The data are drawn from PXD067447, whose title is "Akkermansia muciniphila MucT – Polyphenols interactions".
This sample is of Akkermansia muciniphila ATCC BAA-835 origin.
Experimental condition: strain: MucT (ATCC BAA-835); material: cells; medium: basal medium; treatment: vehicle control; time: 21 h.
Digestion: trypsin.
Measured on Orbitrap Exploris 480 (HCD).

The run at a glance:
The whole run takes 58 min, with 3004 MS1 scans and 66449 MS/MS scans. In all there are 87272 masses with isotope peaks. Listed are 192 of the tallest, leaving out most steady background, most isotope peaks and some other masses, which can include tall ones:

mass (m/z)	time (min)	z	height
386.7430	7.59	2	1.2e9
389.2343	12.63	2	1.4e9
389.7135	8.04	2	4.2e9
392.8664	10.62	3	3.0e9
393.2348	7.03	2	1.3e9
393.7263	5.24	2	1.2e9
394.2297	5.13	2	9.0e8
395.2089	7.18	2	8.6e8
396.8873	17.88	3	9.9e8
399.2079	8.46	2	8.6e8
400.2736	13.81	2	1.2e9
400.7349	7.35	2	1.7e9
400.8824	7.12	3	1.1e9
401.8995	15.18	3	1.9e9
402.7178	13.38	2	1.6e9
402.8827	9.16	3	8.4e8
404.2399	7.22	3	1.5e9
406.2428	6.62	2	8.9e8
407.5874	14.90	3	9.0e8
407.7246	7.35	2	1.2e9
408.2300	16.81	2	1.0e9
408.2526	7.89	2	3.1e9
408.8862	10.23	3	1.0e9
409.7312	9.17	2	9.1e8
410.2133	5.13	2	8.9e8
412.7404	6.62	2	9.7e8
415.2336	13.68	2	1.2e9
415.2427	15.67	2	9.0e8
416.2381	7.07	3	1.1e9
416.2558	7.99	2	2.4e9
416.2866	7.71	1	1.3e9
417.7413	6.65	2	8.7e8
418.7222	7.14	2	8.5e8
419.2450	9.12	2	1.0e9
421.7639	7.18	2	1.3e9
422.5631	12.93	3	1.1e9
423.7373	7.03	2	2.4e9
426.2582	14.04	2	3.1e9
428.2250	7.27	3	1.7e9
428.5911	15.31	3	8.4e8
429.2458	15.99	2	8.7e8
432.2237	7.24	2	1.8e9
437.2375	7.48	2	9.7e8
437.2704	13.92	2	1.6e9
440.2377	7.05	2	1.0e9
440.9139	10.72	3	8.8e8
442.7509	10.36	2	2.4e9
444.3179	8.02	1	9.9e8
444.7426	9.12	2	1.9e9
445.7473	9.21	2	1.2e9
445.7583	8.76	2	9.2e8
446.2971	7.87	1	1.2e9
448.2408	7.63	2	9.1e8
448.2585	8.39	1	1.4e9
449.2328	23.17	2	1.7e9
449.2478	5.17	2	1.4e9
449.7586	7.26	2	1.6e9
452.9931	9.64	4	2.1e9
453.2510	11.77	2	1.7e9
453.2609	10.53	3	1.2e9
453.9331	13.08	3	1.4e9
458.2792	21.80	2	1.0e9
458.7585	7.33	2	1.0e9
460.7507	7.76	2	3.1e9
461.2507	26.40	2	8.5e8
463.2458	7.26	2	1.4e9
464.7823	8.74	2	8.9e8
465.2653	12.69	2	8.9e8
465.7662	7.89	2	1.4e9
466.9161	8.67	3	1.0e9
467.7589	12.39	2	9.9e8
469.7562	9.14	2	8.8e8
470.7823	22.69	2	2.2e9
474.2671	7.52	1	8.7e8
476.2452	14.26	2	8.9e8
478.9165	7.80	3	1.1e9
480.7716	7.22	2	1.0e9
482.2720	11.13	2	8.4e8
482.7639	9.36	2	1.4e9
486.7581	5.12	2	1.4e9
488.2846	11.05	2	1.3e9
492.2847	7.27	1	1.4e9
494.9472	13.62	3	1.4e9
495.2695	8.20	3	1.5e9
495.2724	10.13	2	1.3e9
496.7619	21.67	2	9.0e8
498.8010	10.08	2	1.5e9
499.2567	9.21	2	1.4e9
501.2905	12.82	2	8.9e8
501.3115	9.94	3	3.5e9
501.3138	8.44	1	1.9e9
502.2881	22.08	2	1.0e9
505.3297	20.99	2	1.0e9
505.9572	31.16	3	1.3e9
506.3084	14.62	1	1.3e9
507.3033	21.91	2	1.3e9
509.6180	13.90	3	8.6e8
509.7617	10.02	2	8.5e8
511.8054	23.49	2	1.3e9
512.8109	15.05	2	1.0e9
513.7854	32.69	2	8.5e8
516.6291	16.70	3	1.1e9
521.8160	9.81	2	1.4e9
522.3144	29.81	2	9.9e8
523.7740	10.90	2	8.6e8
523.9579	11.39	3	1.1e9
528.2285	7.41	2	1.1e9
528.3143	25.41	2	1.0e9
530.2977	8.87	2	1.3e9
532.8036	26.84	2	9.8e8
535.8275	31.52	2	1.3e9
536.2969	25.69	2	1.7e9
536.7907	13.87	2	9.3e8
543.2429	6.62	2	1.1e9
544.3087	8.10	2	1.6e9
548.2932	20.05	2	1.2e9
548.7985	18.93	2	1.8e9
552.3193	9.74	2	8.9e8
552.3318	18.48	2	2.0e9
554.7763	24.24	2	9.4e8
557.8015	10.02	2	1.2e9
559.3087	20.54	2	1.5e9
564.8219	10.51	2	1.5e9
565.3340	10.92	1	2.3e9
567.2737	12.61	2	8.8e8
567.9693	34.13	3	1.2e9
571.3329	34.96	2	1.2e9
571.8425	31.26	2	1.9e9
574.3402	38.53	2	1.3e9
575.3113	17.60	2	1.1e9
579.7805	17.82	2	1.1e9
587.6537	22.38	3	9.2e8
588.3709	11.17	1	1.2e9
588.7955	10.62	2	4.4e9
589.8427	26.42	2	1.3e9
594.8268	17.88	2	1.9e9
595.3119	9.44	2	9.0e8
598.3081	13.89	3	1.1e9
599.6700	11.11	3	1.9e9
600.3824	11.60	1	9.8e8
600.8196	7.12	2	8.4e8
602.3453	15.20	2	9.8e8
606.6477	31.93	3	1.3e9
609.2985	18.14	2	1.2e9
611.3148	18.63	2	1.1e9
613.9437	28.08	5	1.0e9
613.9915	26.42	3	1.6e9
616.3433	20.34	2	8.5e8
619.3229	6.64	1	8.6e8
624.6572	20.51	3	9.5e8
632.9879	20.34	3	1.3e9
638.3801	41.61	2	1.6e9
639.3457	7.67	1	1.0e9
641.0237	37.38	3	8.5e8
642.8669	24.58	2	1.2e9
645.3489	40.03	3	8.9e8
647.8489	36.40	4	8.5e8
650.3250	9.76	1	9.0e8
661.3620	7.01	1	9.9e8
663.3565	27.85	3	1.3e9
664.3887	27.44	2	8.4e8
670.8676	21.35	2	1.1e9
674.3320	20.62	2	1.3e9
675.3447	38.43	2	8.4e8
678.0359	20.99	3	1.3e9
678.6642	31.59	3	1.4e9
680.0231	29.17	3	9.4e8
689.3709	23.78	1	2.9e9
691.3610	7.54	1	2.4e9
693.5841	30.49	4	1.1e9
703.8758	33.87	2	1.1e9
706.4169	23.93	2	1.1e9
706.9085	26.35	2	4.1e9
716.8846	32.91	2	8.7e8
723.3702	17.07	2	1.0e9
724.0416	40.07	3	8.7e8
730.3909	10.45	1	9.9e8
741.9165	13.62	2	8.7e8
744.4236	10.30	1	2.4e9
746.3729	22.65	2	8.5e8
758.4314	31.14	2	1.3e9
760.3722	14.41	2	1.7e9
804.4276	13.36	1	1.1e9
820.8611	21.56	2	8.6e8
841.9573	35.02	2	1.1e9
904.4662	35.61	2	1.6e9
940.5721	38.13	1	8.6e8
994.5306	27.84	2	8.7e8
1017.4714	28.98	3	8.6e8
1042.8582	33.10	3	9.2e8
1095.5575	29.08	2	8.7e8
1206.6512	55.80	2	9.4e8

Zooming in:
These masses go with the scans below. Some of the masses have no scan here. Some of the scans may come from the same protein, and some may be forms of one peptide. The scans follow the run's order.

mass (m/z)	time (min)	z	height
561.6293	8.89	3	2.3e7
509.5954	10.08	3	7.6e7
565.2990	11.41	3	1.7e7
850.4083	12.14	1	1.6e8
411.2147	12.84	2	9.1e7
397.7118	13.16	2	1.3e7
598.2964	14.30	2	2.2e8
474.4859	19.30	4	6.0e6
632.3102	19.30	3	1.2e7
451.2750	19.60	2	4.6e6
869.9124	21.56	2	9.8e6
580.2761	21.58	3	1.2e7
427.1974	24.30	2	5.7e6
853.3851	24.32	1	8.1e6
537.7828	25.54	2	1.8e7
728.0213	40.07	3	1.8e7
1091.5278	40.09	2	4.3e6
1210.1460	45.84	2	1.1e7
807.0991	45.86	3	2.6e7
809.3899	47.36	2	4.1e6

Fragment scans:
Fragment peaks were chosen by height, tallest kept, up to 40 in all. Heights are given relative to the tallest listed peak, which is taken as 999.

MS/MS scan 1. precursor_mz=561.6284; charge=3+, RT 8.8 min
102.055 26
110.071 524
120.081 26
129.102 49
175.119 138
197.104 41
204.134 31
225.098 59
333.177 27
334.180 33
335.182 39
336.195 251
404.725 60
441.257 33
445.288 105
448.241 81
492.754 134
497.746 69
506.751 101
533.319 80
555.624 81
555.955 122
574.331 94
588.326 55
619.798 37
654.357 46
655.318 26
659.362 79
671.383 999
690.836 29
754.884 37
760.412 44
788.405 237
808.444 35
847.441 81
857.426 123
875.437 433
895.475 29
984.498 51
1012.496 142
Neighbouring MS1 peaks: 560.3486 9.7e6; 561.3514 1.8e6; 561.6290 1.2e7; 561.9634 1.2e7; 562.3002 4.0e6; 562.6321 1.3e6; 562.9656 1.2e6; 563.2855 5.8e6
Putative peptide: RVNAFAESHPEAAKR (high)
Protein: LL-diaminopimelate aminotransferase (Amuc_1185, B2URC5)
Peaks accounted for:
ion	m/z
y1	175.12
y4	445.29
y5	574.33
y6	671.38
y6 2+	336.20
y7	808.44
y7 2+	404.73
y8	895.48
y8 2+	448.24
b4	441.26
b5	588.33
b6	659.36
b7	788.41
b8	875.44
b9	1012.50
b9 2+	506.75
b11 2+	619.80
b12 2+	655.32
b13 2+	690.84
b14 2+	754.88
y6-NH3	654.36
b2-NH3 2+	120.08
b8-H2O	857.43
b9-H2O 2+	497.75
a7	760.41
a8	847.44
a9	984.50
precursor-H2O 3+	555.62
precursor-NH3 3+	555.96
internal SH-CO	197.10
internal SH	225.10
imm(E)	102.06
imm(H)	110.07

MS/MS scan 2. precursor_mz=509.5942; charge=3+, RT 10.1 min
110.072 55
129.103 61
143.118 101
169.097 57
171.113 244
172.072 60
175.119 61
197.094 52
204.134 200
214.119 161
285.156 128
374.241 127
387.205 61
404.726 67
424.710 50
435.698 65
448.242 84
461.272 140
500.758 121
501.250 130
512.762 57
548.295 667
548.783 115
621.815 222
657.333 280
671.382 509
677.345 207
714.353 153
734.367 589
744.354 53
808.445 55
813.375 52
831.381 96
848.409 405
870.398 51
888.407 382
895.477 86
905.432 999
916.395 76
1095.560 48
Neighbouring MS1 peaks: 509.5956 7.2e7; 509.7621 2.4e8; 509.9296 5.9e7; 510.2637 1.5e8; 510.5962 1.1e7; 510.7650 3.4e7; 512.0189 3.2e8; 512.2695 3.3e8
Compared with scan 1, the neutral mass is about 156.10 Da lighter. The peaks in common include that scan's y1, y6, y7, y7 2+, y8 and y8 2+. Moved by the same mass: scan 1's b4 to 285.16 (b3 here).
Putative peptide: VNAFAESHPEAAKR (high)
Protein: LL-diaminopimelate aminotransferase (Amuc_1185, B2URC5)
Peaks accounted for:
ion	m/z
y1	175.12
y6	671.38
y7	808.45
y7 2+	404.73
y8	895.48
y8 2+	448.24
y9 2+	512.76
y10	1095.56
y11 2+	621.82
y12 2+	657.33
y13 2+	714.35
b2	214.12
b3	285.16
b2-NH3	197.09
imm(H)	110.07
Further peaks fit a co-eluting peptide: LGNGESSGLGK (2+, m/z 509.76): b2 171.11, y2 204.13, y4 374.24, y5 461.27, y7 677.35, y8 734.37, y9 848.41, y10 905.43

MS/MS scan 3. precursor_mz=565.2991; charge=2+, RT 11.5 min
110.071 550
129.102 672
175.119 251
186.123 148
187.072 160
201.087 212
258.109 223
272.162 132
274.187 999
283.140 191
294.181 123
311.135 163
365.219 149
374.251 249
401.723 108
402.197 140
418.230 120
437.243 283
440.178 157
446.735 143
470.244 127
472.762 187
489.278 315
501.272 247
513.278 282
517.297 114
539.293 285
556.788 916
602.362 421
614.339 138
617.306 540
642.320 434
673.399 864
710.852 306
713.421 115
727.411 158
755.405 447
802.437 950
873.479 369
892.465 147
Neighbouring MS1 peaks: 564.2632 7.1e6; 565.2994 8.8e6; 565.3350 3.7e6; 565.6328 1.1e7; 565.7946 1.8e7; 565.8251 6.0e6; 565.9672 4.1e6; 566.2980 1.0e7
Putative peptide: EGAAQALDKAR (fairly high)
Protein: Uncharacterized protein (CXU22_06900, A0A2N8HEE7)
Peaks accounted for:
ion	m/z
y1	175.12
y3	374.25
y4	489.28
y5	602.36
y6	673.40
b2	187.07
b3	258.11
b4-H2O	311.14
b5-NH3	440.18
precursor-NH3 2+	556.79
Further peaks fit a co-eluting peptide: RLNEEIHGKPMDVR (3+, m/z 565.30): y2 274.19, b4 513.28, y5 617.31, b5 642.32, b6 755.41, b7 892.47

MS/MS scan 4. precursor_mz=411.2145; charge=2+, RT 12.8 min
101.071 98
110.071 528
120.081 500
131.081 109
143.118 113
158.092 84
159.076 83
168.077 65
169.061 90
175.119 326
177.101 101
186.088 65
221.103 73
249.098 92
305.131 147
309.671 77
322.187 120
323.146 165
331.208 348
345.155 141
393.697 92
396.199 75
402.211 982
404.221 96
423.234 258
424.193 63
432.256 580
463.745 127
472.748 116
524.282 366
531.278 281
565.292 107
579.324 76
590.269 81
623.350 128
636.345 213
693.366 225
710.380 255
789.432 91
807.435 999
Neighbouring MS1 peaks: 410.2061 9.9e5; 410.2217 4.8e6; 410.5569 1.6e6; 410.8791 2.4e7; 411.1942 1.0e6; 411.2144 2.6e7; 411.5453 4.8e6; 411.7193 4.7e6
Putative peptide: QGGFTGVR (fairly high)
Protein: LL-diaminopimelate aminotransferase (Amuc_1185, B2URC5)
Peaks accounted for:
ion	m/z
y1	175.12
y3	331.21
y4	432.26
y5	579.32
y6	636.35
y7	693.37
b2	186.09
y6-H2O 2+	309.67
b2-H2O	168.08
b2-NH3	169.06
a1	101.07
a2	158.09
precursor-H2O 2+	402.21
internal TG-CO	131.08
internal TG	159.08
imm(F)	120.08

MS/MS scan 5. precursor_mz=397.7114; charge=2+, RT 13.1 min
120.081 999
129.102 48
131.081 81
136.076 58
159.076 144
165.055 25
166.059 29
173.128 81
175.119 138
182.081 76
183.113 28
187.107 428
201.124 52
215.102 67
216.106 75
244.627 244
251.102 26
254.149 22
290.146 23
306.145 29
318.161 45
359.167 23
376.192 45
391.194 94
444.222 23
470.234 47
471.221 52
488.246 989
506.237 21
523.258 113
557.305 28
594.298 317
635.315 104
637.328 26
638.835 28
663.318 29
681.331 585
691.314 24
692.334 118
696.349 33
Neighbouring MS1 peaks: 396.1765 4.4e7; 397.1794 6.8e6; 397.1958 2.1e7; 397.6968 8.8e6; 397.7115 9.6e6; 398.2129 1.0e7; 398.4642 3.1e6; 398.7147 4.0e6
Putative peptide: ISAFNSR (high)
Protein: LL-diaminopimelate aminotransferase (Amuc_1185, B2URC5)
Peaks accounted for:
ion	m/z
y1	175.12
y3	376.19
y4	523.26
y5	594.30
y6	681.33
b2	201.12
y3-NH3	359.17
y4-NH3	506.24
y6-H2O	663.32
b2-H2O	183.11
b3-H2O	254.15
a2	173.13
imm(F)	120.08
Further peaks fit a co-eluting peptide: TGFPTDR (2+, m/z 397.20): b2 159.08, y2 290.15, b3 306.15, y3 391.19, y4 488.25, y5 635.32, y6 692.33

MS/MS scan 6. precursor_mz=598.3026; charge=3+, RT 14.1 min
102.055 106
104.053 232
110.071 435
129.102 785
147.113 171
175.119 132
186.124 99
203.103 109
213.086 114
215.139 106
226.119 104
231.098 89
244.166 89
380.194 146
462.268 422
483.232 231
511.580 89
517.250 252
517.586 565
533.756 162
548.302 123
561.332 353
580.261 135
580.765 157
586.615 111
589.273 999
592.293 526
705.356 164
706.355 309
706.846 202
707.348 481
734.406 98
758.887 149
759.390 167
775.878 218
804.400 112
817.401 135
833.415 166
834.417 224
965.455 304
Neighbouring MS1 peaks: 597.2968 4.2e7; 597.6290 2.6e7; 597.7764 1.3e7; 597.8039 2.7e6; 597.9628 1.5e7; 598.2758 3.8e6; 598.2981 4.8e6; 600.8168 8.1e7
Putative peptide: ELHGYDSEGNKVSISR isolated at M+2 (low)
Protein: LL-diaminopimelate aminotransferase (Amuc_1185, B2URC5), if the peptide is right
Peaks accounted for:
ion	m/z
y1	175.12
y4	462.27
y5	561.33
y13 2+	706.36
b3	380.19
a1	102.06
a2	215.14
imm(H)	110.07

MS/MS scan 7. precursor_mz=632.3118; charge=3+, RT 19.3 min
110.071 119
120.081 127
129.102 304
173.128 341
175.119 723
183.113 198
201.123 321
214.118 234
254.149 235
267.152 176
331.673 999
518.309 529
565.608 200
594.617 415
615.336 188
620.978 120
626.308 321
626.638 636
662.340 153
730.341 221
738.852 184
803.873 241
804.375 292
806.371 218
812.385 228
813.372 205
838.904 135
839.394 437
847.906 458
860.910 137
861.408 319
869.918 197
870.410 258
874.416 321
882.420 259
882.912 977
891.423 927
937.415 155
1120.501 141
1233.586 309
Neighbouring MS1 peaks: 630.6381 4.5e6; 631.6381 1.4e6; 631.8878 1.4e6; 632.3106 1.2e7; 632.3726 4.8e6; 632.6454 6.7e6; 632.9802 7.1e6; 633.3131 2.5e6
Putative peptide: ISAFNSRENVDEVCRR (fairly high)
Protein: LL-diaminopimelate aminotransferase (Amuc_1185, B2URC5)
Peaks accounted for:
ion	m/z
y1	175.12
y4 2+	267.15
y5	662.34
y5 2+	331.67
y12 2+	738.85
y13 2+	812.39
y14 2+	847.91
y14 3+	565.61
y15 2+	891.42
y15 3+	594.62
b2	201.12
b11	1233.59
b15 2+	860.91
y12-NH3 2+	730.34
y13-NH3 2+	803.87
y14-H2O 2+	838.90
y14-NH3 2+	839.39
y15-H2O 2+	882.42
y15-NH3 2+	882.91
b2-H2O	183.11
b3-H2O	254.15
a2	173.13
precursor-H2O 3+	626.31
precursor-NH3 3+	626.64
internal NV	214.12
imm(F)	120.08
y13-NH3 2+ iso1	804.38

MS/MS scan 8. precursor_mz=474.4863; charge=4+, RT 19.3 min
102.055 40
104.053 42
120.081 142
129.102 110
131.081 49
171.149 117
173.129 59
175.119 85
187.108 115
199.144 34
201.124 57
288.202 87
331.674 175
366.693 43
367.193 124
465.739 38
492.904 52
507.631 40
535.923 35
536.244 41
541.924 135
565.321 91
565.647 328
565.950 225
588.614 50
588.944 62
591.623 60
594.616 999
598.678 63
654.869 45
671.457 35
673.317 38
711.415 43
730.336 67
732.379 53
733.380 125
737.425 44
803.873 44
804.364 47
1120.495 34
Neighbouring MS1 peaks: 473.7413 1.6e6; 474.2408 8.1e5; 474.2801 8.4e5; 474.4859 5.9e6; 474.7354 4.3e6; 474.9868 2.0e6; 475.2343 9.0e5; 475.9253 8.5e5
The same neutral mass as scan 7, in a different charge state and at about the same time. Recurring here: scan 7's b2, y1, y5 2+ and y15 3+.
Putative peptide: ISAFNSRENVDEVCRR (fairly high)
Protein: LL-diaminopimelate aminotransferase (Amuc_1185, B2URC5)
Peaks accounted for:
ion	m/z
y1	175.12
y5 2+	331.67
y12 3+	492.90
y13 3+	541.92
y15 3+	594.62
b2	201.12
y12-NH3 2+	730.34
y13-NH3 2+	803.87
a2	173.13
imm(E)	102.06
imm(F)	120.08

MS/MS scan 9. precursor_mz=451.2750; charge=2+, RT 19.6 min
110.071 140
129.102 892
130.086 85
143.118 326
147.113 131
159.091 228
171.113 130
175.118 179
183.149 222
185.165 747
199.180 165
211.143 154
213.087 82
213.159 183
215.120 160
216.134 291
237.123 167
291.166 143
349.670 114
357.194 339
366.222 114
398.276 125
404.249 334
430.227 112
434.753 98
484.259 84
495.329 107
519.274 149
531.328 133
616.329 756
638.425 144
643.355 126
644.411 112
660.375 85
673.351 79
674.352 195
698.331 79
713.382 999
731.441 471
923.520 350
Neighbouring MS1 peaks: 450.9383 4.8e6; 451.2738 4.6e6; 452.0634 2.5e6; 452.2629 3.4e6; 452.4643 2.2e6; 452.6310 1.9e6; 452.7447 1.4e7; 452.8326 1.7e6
Putative peptide: GLSLDRLK (fairly high)
Protein: Transcriptional regulator, LysR family (Amuc_0910, B2UQK7)
Peaks accounted for:
ion	m/z
y1	147.11
y4	531.33
y5	644.41
y6	731.44
y6 2+	366.22
b2	171.11
y1-H2O	129.10
y1-NH3	130.09
a2	143.12
Further peaks fit a co-eluting peptide: LVSKPLPPDLGSK (3+, m/z 450.94): b2 213.16, y3 291.17, y4 404.25, y5 519.27, y6 616.33, b6 638.43, y7 713.38, y9 923.52

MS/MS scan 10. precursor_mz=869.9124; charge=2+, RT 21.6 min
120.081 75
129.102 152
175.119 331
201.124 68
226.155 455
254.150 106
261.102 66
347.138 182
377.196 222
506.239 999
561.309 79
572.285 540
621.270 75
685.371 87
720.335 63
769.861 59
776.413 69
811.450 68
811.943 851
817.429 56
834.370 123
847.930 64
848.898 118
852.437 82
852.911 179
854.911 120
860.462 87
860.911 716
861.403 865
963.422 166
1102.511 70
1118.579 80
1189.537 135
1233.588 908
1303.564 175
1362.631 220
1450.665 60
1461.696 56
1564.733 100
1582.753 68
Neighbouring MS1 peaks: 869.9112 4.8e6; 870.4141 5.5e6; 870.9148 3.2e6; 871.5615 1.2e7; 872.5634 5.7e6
Compared with scan 7, this peptide measures about 156.10 Da lighter. Shared peaks include scan 7's b2, b11 and y1. Moved by the same mass, divided by the ion's charge: that scan's y5 to 506.24 (y4 here), y14 2+ to 769.86 (y13 2+ here).
Putative peptide: ISAFNSRENVDEVCR (high)
Protein: LL-diaminopimelate aminotransferase (Amuc_1185, B2URC5)
Peaks accounted for:
ion	m/z
y1	175.12
y3	377.20
y4	506.24
y5	621.27
y6	720.34
y7	834.37
y8	963.42
y13 2+	769.86
b2	201.12
b7	776.41
b11	1233.59
b12	1362.63
b13	1461.70
y2-NH3	261.10
y9-NH3	1102.51
y10-NH3	1189.54
y11-NH3	1303.56
b3-H2O	254.15
precursor-H2O 2+	860.91
precursor-NH3 2+	861.40
imm(F)	120.08

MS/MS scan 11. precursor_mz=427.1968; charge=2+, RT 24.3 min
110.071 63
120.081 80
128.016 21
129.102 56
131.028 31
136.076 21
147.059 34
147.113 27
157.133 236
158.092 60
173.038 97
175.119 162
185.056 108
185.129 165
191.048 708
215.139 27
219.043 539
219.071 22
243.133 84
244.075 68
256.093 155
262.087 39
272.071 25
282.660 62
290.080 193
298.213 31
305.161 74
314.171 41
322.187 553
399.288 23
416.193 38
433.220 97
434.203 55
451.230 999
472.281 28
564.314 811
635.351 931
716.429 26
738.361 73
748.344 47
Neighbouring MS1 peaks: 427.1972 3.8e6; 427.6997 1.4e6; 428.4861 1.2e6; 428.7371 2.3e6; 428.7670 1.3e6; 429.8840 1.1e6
Putative peptide: DCAIEFR (high)
Protein: LL-diaminopimelate aminotransferase (Amuc_1185, B2URC5)
Peaks accounted for:
ion	m/z
y1	175.12
y2	322.19
y3	451.23
y4	564.31
y4 2+	282.66
y5	635.35
y6	738.36
b2	219.04
b3	290.08
y1-NH3	158.09
y2-NH3	305.16
y3-H2O	433.22
y3-NH3	434.20
b3-H2O	272.07
a2	191.05
a3	262.09
internal AI-CO	157.13
internal AI	185.13
internal IE-CO	215.14
internal IE	243.13
internal AIE	314.17
imm(F)	120.08

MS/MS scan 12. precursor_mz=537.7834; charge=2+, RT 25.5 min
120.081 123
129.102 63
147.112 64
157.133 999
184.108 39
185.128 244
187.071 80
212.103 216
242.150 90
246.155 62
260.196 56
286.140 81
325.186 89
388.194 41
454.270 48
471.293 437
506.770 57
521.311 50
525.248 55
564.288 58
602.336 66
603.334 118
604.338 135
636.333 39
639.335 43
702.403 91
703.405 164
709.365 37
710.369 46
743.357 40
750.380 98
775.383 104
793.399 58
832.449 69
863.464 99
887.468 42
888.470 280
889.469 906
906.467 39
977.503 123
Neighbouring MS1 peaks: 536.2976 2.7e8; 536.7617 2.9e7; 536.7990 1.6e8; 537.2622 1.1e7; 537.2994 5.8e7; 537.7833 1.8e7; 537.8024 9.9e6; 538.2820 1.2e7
Putative peptide: PNINDNFLK (high)
Protein: LL-diaminopimelate aminotransferase (Amuc_1185, B2URC5)
Peaks accounted for:
ion	m/z
y1	147.11
y2	260.20
y4	521.31
y5	636.33
y6	750.38
y7	863.46
y8	977.50
b2	212.10
b3	325.19
y1-H2O	129.10
a2	184.11
imm(F)	120.08

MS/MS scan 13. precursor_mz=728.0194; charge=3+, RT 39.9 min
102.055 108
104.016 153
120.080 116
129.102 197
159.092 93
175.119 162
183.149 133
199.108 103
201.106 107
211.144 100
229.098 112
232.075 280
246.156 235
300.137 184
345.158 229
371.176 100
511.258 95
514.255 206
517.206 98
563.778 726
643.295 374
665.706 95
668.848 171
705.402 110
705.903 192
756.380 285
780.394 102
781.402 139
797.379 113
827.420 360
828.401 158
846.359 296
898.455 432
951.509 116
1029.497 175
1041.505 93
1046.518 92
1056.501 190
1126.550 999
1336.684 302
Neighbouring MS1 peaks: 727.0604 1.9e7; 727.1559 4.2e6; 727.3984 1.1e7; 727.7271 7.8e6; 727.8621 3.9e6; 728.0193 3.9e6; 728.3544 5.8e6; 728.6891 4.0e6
Putative peptide: C[+71.0371]GIGDVTEPLPMAAIEAMHR (medium)
Protein: LL-diaminopimelate aminotransferase (Amuc_1185, B2URC5), if the peptide is right
Peaks accounted for:
ion	m/z
y1	175.12
y4	514.26
y5	643.30
y6	756.38
y7	827.42
y8	898.46
y9	1029.50
y10	1126.55
y10 2+	563.78
y12	1336.68
y12 2+	668.85
b2	232.08
b3	345.16
b5	517.21
b8	846.36
b10	1056.50
internal PL-CO	183.15
internal PL	211.14
internal PMA	300.14
internal PMAA	371.18
imm(E)	102.06

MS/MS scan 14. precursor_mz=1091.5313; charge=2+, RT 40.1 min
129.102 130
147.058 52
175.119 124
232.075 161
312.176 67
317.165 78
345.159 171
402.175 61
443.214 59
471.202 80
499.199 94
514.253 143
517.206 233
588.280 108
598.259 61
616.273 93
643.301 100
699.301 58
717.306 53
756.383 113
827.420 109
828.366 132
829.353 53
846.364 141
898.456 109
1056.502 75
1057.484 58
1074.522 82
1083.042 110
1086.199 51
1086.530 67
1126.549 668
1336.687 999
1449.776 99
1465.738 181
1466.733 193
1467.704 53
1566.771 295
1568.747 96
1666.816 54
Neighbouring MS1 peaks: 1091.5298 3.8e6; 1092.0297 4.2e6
Putative peptide: C[+71.0371]GIGDVTEPLPMAAIEAMHR (medium)
Protein: LL-diaminopimelate aminotransferase (Amuc_1185, B2URC5), if the peptide is right
Peaks accounted for:
ion	m/z
y1	175.12
y2	312.18
y3	443.21
y4	514.25
y5	643.30
y6	756.38
y7	827.42
y8	898.46
y10	1126.55
y12	1336.69
y13	1465.74
y14	1566.77
b2	232.08
b3	345.16
b4	402.18
b5	517.21
b6	616.27
b8	846.36
b10	1056.50
b5-H2O	499.20
b6-H2O	598.26
b8-H2O	828.37
a1	147.06
a3	317.17
a6	588.28
y13 iso1	1466.73

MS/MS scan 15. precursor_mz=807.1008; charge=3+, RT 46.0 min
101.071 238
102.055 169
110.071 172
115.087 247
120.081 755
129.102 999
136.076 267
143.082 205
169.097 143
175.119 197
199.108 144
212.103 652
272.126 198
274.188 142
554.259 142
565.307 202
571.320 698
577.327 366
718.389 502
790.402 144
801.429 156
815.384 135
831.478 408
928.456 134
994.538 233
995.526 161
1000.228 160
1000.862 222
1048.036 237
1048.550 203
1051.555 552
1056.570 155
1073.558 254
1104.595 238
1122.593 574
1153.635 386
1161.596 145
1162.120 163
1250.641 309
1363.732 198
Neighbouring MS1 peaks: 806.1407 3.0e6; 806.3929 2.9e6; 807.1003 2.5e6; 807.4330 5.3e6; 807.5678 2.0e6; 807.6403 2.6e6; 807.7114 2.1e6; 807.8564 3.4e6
Putative peptide: PNINDNFLKLQAGYLFPEIGR (high)
Protein: LL-diaminopimelate aminotransferase (Amuc_1185, B2URC5)
Peaks accounted for:
ion	m/z
y1	175.12
y5	571.32
y6	718.39
y7	831.48
y8	994.54
y9	1051.56
y10	1122.59
y11	1250.64
y12	1363.73
y18 2+	1048.04
y19 2+	1104.60
y20 2+	1161.60
b2	212.10
b5	554.26
b8	928.46
precursor-NH3 3+	801.43
imm(Q)	101.07
imm(E)	102.06
imm(F)	120.08
imm(Y)	136.08

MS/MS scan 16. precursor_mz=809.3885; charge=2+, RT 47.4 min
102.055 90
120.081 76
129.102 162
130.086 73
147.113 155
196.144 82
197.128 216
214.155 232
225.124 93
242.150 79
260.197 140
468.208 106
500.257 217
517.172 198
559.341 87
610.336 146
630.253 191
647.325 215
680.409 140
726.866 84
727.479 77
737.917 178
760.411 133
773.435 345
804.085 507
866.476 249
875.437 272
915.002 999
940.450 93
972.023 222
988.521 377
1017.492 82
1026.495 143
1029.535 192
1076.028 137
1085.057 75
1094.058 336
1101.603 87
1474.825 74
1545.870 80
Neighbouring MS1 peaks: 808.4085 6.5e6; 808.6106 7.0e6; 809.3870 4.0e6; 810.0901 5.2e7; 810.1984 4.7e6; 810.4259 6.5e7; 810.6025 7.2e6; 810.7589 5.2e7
Putative peptide: [+26.0157]-CDTGNILDIFGPGNR (low)
Protein: LL-diaminopimelate aminotransferase (Amuc_1185, B2URC5), if the peptide is right
Peaks accounted for:
ion	m/z
y5	500.26
y6	647.33
y7	760.41
y8	875.44
y9	988.52
y10	1101.60
b5	517.17
b6	630.25
imm(F)	120.08

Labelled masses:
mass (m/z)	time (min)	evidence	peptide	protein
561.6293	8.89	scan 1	RVNAFAESHPEAAKR	LL-diaminopimelate aminotransferase (B2URC5)
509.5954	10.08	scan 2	VNAFAESHPEAAKR	LL-diaminopimelate aminotransferase (B2URC5)
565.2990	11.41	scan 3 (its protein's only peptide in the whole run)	EGAAQALDKAR	Uncharacterized protein (A0A2N8HEE7) (rests on one peptide)
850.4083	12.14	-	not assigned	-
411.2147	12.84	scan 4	QGGFTGVR	LL-diaminopimelate aminotransferase (B2URC5)
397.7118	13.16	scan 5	ISAFNSR	LL-diaminopimelate aminotransferase (B2URC5)
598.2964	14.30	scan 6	ELHGYDSEGNKVSISR isolated at M+2 (uncertain)	LL-diaminopimelate aminotransferase (B2URC5), if the peptide is right
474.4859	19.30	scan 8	ISAFNSRENVDEVCRR	LL-diaminopimelate aminotransferase (B2URC5)
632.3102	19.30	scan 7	ISAFNSRENVDEVCRR	LL-diaminopimelate aminotransferase (B2URC5)
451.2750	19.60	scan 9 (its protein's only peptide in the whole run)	GLSLDRLK	Transcriptional regulator, LysR family (B2UQK7) (rests on one peptide)
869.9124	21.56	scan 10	ISAFNSRENVDEVCR	LL-diaminopimelate aminotransferase (B2URC5)
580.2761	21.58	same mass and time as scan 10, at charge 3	ISAFNSRENVDEVCR	LL-diaminopimelate aminotransferase (B2URC5)
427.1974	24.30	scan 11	DCAIEFR	LL-diaminopimelate aminotransferase (B2URC5)
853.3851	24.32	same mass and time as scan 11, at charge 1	DCAIEFR	LL-diaminopimelate aminotransferase (B2URC5)
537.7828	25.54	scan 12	PNINDNFLK	LL-diaminopimelate aminotransferase (B2URC5)
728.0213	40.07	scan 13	C[+71.0371]GIGDVTEPLPMAAIEAMHR (uncertain)	LL-diaminopimelate aminotransferase (B2URC5), if the peptide is right
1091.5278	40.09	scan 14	C[+71.0371]GIGDVTEPLPMAAIEAMHR (uncertain)	LL-diaminopimelate aminotransferase (B2URC5), if the peptide is right
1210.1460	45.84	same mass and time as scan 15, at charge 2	PNINDNFLKLQAGYLFPEIGR	LL-diaminopimelate aminotransferase (B2URC5)
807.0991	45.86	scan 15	PNINDNFLKLQAGYLFPEIGR	LL-diaminopimelate aminotransferase (B2URC5)
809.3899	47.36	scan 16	[+26.0157]-CDTGNILDIFGPGNR (only a guess)	LL-diaminopimelate aminotransferase (B2URC5), if the peptide is right

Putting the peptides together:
- Scans 1, 2, 4, 5, 7, 8, 10, 11, 12 and 15: 9 peptides of LL-diaminopimelate aminotransferase (Amuc_1185, B2URC5). These scans cover residues 120-155, 359-365, 370-377 and 509-524 of its 531 residues. Scans 6, 13, 14 and 16 may belong here too.